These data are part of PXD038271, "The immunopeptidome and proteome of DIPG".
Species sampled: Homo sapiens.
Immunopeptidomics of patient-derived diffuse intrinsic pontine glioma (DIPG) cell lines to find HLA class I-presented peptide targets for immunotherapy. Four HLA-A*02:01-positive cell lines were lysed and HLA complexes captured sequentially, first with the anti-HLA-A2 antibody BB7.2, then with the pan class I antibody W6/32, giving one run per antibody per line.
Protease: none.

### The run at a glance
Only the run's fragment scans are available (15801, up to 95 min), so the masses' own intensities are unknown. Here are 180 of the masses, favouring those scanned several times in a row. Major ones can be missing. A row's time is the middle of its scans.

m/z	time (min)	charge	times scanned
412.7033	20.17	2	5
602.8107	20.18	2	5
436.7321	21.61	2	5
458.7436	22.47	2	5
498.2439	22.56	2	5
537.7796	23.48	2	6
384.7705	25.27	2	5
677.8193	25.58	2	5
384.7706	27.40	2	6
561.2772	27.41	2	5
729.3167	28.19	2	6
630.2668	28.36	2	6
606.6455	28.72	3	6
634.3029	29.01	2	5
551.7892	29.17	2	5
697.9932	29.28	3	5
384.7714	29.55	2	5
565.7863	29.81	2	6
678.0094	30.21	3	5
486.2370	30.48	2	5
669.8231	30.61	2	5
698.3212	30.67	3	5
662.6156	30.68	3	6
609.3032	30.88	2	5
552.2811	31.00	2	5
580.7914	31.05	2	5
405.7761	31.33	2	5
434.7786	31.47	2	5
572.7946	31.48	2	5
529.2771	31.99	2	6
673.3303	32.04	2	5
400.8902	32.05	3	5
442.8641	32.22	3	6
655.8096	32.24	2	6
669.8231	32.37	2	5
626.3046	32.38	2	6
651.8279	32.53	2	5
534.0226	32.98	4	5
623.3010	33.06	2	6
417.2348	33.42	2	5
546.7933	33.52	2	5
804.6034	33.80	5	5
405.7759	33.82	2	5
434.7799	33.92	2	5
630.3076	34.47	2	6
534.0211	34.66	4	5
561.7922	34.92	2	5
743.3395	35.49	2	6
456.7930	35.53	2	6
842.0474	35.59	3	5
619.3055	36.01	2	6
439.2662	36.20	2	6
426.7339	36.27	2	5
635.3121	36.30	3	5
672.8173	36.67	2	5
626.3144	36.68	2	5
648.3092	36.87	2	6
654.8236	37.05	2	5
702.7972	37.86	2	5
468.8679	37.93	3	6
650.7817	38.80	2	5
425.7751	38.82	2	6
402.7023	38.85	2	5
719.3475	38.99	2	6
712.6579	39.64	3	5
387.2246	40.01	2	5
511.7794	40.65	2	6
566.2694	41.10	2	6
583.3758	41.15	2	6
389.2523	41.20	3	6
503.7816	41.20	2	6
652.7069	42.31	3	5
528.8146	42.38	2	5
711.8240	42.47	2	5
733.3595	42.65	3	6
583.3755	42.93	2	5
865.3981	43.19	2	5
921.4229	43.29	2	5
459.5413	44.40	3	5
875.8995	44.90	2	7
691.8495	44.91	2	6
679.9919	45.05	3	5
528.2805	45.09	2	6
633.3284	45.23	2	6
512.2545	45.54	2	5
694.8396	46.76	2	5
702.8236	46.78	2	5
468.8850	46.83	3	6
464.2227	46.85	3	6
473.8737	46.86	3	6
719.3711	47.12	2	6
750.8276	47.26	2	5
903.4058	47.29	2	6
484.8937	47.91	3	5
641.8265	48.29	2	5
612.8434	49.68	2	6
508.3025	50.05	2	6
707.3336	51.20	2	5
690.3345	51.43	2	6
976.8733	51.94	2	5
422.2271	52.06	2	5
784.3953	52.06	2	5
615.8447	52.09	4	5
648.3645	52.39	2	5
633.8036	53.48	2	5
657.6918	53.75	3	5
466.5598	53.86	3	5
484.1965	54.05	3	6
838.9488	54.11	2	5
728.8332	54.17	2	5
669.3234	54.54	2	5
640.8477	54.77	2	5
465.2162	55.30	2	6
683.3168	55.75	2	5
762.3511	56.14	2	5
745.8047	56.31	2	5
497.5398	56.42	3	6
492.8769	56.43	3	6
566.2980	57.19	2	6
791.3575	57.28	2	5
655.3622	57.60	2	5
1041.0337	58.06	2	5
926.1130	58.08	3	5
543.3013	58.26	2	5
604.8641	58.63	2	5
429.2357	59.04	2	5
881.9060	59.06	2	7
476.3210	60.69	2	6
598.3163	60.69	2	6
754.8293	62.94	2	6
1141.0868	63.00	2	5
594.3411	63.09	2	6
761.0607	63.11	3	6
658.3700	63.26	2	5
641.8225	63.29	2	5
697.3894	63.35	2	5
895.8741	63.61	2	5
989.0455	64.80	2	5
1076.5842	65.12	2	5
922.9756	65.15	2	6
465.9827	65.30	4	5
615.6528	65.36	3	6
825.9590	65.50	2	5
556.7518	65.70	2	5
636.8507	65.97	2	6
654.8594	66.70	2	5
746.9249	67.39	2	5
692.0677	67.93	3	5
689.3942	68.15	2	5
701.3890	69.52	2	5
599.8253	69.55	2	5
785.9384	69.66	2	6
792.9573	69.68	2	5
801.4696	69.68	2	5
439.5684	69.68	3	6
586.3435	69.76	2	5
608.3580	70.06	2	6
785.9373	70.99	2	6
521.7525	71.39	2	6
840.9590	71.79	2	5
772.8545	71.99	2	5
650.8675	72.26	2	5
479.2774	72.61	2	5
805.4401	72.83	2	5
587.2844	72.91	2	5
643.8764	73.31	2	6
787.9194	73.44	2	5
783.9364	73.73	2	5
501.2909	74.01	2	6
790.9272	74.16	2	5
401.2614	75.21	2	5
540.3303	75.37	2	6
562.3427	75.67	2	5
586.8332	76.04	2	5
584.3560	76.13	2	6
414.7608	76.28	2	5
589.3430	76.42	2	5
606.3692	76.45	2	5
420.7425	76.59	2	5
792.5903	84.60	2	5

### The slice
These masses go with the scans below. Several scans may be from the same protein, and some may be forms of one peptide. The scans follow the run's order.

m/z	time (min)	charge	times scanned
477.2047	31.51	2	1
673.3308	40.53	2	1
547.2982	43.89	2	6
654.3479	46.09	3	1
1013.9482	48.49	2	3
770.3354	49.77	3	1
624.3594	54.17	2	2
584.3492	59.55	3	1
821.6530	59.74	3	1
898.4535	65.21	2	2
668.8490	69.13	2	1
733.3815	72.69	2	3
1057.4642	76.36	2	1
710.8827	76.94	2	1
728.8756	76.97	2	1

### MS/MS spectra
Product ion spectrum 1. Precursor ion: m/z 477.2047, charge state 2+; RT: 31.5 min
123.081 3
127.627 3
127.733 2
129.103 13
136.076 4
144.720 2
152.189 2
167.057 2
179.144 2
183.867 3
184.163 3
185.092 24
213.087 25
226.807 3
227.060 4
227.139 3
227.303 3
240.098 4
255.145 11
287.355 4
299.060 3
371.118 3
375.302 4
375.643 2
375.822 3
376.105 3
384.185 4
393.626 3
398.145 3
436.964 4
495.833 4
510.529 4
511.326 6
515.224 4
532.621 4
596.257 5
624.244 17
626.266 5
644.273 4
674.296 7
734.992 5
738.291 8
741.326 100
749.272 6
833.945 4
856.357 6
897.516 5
Best candidate: PDPEMEHV, 99%
From: Methyl-CpG-binding domain protein 3 (MBD3, O95983)
Assigned peaks: y2 = 255.145, y3 = 384.185, y4 = 515.224, y5 = 644.273, y6 = 741.326, y7 = 856.357, b2 = 213.087, y5-18 = 626.266, a2 = 185.092, int PEMEH = 624.244

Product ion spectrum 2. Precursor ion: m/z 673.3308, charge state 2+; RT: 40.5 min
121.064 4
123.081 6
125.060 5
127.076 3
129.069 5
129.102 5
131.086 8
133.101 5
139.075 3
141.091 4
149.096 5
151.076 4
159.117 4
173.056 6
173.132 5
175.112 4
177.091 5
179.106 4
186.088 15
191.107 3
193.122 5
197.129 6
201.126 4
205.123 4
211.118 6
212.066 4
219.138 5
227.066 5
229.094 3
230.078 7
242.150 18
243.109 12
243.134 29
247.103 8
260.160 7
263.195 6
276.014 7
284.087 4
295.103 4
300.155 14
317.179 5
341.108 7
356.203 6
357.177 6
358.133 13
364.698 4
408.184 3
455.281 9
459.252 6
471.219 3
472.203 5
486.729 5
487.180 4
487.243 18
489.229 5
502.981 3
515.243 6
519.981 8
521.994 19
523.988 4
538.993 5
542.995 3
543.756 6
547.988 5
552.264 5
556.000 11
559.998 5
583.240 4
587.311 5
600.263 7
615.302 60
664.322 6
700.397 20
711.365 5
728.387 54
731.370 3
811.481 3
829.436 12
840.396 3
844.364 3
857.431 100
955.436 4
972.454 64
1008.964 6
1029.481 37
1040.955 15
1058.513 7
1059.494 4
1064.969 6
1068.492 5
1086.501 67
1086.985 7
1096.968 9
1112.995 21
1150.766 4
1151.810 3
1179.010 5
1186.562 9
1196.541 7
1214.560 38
Best candidate: ARQMQLEDGGQL, 99%
From: Ribosome biogenesis protein SLX9 homolog (SLX9, Q9NSI2)
Assigned peaks: y2 = 260.160, y3 = 317.179, y5 = 489.229, y7 = 731.370, b3 = 356.203, b4 = 487.243, b5 = 615.302, b6 = 728.387, b6^2 = 364.698, b7 = 857.431, b8 = 972.454, b8^2 = 486.729, b9 = 1029.481, b9^2 = 515.243, b10 = 1086.501, b10^2 = 543.756, b11 = 1214.560, y2-18 = 242.150, y2-17 = 243.134, y3-17 = 300.155, y4-17 = 357.177, y5-18 = 471.219, y5-17 = 472.203, y6-18 = 600.263, b2-17 = 211.118, b6-17 = 711.365, b7-17 = 840.396, b8-17 = 955.436, b10-18 = 1068.492, b11-18 = 1196.541, a4 = 459.252, a5 = 587.311, a6 = 700.397, a7 = 829.436, a11 = 1186.562, p-18^2 = 664.322, int DG = 173.056, int GQ = 186.088, int DGG = 230.078, int GGQ = 243.109, int DGGQ = 358.133

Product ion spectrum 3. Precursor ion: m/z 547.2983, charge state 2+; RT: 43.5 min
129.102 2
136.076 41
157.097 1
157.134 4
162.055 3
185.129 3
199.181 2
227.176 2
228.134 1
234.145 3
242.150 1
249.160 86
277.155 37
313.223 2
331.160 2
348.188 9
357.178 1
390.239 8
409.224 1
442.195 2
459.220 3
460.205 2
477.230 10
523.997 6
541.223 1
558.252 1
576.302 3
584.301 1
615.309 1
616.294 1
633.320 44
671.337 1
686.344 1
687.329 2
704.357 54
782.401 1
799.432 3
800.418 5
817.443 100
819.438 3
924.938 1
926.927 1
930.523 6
Best candidate: not identified

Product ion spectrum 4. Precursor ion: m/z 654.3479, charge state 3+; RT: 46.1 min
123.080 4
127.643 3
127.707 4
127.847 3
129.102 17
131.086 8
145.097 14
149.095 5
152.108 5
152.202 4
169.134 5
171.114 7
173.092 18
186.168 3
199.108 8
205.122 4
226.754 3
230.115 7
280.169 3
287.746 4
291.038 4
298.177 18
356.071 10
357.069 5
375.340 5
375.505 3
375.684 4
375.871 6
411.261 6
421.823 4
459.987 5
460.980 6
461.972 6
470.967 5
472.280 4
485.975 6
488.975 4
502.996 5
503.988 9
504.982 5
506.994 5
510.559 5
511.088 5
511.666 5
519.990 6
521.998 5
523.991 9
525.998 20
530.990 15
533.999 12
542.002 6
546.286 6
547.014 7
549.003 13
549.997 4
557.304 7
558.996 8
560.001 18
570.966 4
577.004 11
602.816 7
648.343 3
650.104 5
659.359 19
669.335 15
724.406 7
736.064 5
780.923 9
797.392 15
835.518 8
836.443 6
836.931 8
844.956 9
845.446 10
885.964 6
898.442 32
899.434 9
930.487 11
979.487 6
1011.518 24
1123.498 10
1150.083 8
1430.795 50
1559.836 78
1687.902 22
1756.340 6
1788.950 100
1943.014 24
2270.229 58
Best candidate: TATQEIIIRDGSLSRSDV, 90%
From: WD repeat and coiled-coil-containing protein (WDCP, Q9H6R7)
Assigned peaks: y11^2 = 602.816, y12^2 = 659.359, y13 = 1430.795, y14 = 1559.836, y15 = 1687.902, y16 = 1788.950, y17^2 = 930.487, b2 = 173.092, y4-17^2 = 230.115, y16-18^2 = 885.964, a2 = 145.097, p-18^3 = 648.343

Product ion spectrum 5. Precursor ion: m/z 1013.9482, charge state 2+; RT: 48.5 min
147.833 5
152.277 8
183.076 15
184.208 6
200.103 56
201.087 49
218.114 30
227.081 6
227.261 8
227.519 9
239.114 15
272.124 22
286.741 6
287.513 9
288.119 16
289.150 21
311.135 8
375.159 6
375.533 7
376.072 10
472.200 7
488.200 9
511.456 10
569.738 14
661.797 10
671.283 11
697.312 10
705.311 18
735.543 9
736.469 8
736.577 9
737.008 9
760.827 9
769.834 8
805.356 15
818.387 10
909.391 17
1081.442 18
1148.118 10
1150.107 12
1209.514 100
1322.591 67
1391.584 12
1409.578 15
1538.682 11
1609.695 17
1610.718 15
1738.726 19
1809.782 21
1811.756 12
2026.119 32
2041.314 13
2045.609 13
Best candidate: THPELDTDGDGALSEAEAQA, 99%
From: Glucosidase 2 subunit beta (PRKCSH, P14314)
Assigned peaks: y2 = 218.114, y3 = 289.150, y7 = 705.311, y8 = 818.387, b2 = 239.114, b8 = 909.391, b10 = 1081.442, b11^2 = 569.738, b12 = 1209.514, b13 = 1322.591, b13^2 = 661.797, b15 = 1538.682, b15^2 = 769.834, b16 = 1609.695, b16^2 = 805.356, b17 = 1738.726, b18 = 1809.782, y2-18 = 200.103, y2-17 = 201.087, y3-17 = 272.124, y5-17 = 472.200, b14-18 = 1391.584, b15-18^2 = 760.827, int SEA = 288.119, int PELDTD = 671.283

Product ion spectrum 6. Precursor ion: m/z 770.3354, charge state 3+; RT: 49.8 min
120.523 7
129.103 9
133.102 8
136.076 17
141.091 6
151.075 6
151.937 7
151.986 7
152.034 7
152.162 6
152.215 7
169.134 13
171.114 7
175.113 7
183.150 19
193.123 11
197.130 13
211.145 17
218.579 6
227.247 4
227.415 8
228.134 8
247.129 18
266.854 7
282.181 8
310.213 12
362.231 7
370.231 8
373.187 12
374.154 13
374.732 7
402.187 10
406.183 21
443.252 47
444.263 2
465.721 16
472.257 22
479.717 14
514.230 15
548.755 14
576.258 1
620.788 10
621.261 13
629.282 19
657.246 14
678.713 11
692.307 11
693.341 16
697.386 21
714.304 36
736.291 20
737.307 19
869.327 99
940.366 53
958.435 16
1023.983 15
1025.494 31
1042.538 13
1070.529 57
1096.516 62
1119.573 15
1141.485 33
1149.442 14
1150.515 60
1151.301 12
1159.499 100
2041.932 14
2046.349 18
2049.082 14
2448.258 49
Best candidate: PERDSEPFSNPLAPDGHDVDD, 90%
From: Protein Red (IK, Q13123)
Assigned peaks: y6 = 657.246, y8 = 869.327, y9 = 940.366, b6 = 714.304, b7^2 = 406.183, b8 = 958.435, b8^2 = 479.717, b10 = 1159.499, b9-18^2 = 514.230, b10-18 = 1141.485, int PLA = 282.181, int PDGHDV = 621.261

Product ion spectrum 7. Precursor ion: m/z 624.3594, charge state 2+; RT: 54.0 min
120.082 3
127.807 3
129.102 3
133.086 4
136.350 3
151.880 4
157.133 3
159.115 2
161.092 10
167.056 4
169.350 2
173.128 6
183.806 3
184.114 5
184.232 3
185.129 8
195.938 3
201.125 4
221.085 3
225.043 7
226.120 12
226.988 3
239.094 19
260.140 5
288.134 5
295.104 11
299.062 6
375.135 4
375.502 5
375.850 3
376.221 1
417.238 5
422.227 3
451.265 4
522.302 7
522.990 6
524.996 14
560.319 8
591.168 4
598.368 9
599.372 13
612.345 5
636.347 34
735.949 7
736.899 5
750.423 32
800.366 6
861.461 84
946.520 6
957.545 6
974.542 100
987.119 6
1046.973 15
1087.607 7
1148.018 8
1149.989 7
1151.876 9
Best candidate: SILHANPQLLAA, 99%
From: Histone acetyltransferase p300 (EP300, Q09472)
Assigned peaks: y2 = 161.092, b2 = 201.125, b4 = 451.265, b5 = 522.302, b6 = 636.347, b8 = 861.461, b9 = 974.542, b10 = 1087.607, b8-18^2 = 422.227, a2 = 173.128, int LA-28 = 157.133, int LA = 185.129, int PQ = 226.120

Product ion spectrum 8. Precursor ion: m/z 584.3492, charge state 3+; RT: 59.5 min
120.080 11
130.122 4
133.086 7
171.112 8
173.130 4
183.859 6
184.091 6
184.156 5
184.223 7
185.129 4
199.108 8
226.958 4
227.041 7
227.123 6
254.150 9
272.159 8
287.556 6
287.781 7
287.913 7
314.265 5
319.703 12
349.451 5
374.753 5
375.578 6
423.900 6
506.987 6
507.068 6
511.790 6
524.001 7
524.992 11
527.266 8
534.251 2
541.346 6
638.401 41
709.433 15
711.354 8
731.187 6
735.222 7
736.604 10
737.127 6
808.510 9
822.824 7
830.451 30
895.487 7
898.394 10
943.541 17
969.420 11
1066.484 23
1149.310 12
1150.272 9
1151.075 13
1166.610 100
Best candidate: FVRGDGVVLVAPPLRVG, 90%
From: U6 snRNA-associated Sm-like protein LSm3 (LSM3, P62310)
Assigned peaks: y5 = 541.346, y6 = 638.401, y6^2 = 319.703, y7 = 709.433, y8 = 808.510, b8 = 830.451, b9 = 943.541, immonium F = 120.080

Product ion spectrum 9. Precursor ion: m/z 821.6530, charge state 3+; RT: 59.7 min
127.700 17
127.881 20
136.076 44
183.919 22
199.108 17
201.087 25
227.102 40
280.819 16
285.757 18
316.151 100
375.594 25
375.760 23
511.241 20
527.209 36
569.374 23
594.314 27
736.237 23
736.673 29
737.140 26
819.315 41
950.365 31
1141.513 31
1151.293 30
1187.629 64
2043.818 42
Best candidate: PDNEAYEMPSEEGYQDYEPEA, 60%
From: Alpha-synuclein (SNCA, P37840), if the peptide is right
Assigned peaks: y3 = 316.151, b5 = 527.209, b7 = 819.315, b8 = 950.365, y2-18 = 201.087, immonium Y = 136.076

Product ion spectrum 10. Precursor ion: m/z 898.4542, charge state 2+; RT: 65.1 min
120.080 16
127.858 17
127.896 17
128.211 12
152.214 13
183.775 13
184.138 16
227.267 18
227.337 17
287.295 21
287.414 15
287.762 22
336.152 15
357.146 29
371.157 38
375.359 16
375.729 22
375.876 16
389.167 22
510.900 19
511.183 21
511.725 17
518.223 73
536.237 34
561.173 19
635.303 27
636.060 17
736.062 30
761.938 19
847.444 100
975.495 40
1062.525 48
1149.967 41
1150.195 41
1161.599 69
Best candidate: [Acetyl]-STGTFVVSQPLNYRGGA, 90%
From: 4-trimethylaminobutyraldehyde dehydrogenase (ALDH9A1, P49189)
Assigned peaks: y8 = 847.444, y9 = 975.495, y10 = 1062.525, y11 = 1161.599, b4 = 389.167, b5 = 536.237, b6 = 635.303, b4-18 = 371.157, b5-18 = 518.223, immonium F = 120.080

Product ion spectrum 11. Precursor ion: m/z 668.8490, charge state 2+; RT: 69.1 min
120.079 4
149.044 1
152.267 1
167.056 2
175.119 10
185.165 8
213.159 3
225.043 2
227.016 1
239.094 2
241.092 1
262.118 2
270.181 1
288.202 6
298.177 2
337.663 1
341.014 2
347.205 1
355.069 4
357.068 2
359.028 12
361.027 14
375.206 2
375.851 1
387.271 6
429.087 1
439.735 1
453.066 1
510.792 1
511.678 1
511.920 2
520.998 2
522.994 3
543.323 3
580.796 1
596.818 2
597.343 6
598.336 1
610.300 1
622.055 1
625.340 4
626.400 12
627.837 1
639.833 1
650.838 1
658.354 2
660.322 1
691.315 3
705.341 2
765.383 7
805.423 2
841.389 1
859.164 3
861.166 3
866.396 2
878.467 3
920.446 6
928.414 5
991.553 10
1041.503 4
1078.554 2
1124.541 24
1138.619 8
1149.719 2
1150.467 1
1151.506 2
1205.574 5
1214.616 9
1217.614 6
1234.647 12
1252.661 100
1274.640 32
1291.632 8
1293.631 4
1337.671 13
Best candidate: IVGFDFDGTPRL, 99%
From: Proteasome subunit alpha type-7 (PSMA7, O14818)
Assigned peaks: y2 = 288.202, y5 = 543.323, y6 = 658.354, y7 = 805.423, y8 = 920.446, y10 = 1124.541, b2 = 213.159, b3 = 270.181, b11 = 1205.574, a2 = 185.165, immonium F = 120.079

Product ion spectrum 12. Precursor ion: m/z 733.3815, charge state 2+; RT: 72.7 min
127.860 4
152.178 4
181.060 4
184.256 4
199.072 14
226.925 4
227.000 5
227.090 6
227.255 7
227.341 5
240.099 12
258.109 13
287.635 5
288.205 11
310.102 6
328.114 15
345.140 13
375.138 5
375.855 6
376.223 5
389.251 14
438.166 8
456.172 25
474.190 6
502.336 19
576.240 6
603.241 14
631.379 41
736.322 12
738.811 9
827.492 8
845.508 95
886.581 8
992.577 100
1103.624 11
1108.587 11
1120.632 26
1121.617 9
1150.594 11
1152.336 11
Best candidate: ESEQFLTELTRL, 99%
From: Signal recognition particle 14 kDa protein (SRP14, P37108)
Assigned peaks: y2 = 288.205, y3 = 389.251, y4 = 502.336, y5 = 631.379, y7 = 845.508, y8 = 992.577, y9 = 1120.632, b4 = 474.190, y7-18 = 827.492, y9-17 = 1103.624, b2-18 = 199.072, b3-18 = 328.114, b4-18 = 456.172, b5-18 = 603.241, int EQ-18 = 240.099, int EQ = 258.109, int SEQ = 345.140

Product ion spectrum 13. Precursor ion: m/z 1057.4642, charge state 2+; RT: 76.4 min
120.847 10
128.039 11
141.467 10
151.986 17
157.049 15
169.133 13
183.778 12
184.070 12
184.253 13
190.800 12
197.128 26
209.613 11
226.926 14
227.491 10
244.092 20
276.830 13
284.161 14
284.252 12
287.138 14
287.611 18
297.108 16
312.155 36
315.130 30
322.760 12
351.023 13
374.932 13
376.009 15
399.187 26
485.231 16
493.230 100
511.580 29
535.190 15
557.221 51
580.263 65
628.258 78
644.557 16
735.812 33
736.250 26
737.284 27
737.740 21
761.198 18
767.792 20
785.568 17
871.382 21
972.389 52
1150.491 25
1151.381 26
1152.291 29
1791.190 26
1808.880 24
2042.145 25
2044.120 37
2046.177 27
Best candidate: [Acetyl]-AAENEASQESALGAYSPVDY, 90%
From: Glutathione hydrolase 7 (GGT7, Q9UJ14)
Assigned peaks: y2 = 297.108, y4 = 493.230, y5 = 580.263, y8 = 871.382, b5 = 557.221, b6 = 628.258, b9 = 972.389, int SPV = 284.161, int PVD = 312.155, int AEN = 315.130, int SPVD = 399.187

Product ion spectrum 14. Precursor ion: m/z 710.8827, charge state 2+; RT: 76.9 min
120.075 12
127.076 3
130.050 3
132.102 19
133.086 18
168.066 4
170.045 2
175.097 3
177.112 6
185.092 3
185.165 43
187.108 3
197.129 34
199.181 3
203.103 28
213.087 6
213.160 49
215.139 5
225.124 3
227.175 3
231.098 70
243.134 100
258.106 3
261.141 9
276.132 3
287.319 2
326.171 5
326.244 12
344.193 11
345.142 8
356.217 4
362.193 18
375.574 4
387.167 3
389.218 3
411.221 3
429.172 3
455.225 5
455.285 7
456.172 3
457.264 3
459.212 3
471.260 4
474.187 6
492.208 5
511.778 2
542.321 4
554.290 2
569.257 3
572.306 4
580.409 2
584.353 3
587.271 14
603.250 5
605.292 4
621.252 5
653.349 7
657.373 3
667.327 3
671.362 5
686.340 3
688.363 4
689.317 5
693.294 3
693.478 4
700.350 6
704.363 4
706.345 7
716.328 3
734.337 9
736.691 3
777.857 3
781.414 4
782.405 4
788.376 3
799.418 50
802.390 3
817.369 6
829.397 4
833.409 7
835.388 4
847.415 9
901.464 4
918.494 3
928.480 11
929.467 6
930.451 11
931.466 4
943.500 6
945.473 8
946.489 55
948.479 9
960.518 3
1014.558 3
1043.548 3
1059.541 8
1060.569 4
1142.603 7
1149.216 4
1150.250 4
Best candidate: VLLESEQFLTEL, 99%
From: Signal recognition particle 14 kDa protein (SRP14, P37108)
Assigned peaks: y1 = 132.102, y3 = 362.193, b2 = 213.160, b3 = 326.244, b4 = 455.285, b5 = 542.321, b6 = 671.362, b7 = 799.418, b8 = 946.489, y2-18 = 243.134, y4-18 = 457.264, y8-18 = 948.479, b6-18 = 653.349, b7-18 = 781.414, b8-18 = 928.480, b8-17 = 929.467, b10-18 = 1142.603, a2 = 185.165, a8 = 918.494, int LT-18 = 197.129, int LL-28 = 199.181, int TE-28 = 203.103, int TE-18 = 213.087, int LT = 215.139, int LL = 227.175, int TE = 231.098, int EQ = 258.106, int QF = 276.132, int SEQ = 345.142, int LLE = 356.217, int QFL = 389.218, int LESE = 459.212, int ESEQ = 474.187, int SEQF = 492.208

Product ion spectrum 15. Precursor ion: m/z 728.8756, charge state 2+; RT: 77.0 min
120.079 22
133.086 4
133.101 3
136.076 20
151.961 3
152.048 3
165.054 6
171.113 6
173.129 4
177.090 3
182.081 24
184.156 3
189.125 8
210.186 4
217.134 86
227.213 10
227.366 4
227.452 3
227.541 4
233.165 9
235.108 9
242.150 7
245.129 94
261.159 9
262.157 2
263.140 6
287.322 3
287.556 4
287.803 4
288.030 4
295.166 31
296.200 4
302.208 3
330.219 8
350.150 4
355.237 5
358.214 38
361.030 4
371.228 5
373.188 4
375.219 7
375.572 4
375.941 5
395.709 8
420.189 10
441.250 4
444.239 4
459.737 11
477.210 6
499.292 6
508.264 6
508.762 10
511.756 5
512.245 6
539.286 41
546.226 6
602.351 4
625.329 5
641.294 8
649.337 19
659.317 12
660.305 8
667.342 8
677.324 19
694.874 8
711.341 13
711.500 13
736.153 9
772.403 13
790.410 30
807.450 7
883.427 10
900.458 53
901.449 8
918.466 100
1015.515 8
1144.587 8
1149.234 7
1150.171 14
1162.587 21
Best candidate: FSGQGSLLQPFIY, 99%
From: Transmembrane protein 33 (TMEM33, P57088)
Assigned peaks: y1 = 182.081, y2 = 295.166, y4 = 539.286, y5 = 667.342, b2 = 235.108, b4 = 420.189, b5 = 477.210, b7 = 677.324, b8 = 790.410, b9 = 918.466, b10 = 1015.515, b11 = 1162.587, b6-18 = 546.226, b7-18 = 659.317, b7-17 = 660.305, b8-18 = 772.403, b9-18 = 900.458, b9-17 = 901.449, b11-18 = 1144.587, int PF-28 = 217.134, int FI-28 = 233.165, int LQ = 242.150, int PF = 245.129, int FI = 261.159, int LLQ = 355.237, int PFI = 358.214, int GSLL = 371.228, int QPF = 373.188, immonium F = 120.079, immonium Y = 136.076

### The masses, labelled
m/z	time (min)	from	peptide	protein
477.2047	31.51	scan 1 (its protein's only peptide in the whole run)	PDPEMEHV	MBD3 (rests on one peptide)
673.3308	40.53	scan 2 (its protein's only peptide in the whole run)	ARQMQLEDGGQL	SLX9 (rests on one peptide)
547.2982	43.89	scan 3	unlabelled	-
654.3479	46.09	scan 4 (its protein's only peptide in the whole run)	TATQEIIIRDGSLSRSDV	WDCP (rests on one peptide)
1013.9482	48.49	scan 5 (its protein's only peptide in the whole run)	THPELDTDGDGALSEAEAQA	PRKCSH (rests on one peptide)
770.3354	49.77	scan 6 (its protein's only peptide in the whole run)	PERDSEPFSNPLAPDGHDVDD	IK (rests on one peptide)
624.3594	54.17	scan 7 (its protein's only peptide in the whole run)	SILHANPQLLAA	EP300 (rests on one peptide)
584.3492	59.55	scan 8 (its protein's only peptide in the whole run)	FVRGDGVVLVAPPLRVG	LSM3 (rests on one peptide)
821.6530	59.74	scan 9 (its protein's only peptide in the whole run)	PDNEAYEMPSEEGYQDYEPEA (uncertain)	SNCA, if the peptide is right (rests on one peptide)
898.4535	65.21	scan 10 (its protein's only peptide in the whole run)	[Acetyl]-STGTFVVSQPLNYRGGA	ALDH9A1 (rests on one peptide)
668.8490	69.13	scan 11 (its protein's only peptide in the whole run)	IVGFDFDGTPRL	PSMA7 (rests on one peptide)
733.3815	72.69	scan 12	ESEQFLTELTRL	SRP14
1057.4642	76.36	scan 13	[Acetyl]-AAENEASQESALGAYSPVDY	GGT7
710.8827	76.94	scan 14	VLLESEQFLTEL	SRP14
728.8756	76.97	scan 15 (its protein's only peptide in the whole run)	FSGQGSLLQPFIY	TMEM33 (rests on one peptide)

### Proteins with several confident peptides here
- Scans 12 and 14: 2 peptides of Signal recognition particle 14 kDa protein (SRP14, P37108). These scans cover residues 2-16 of its 136 residues.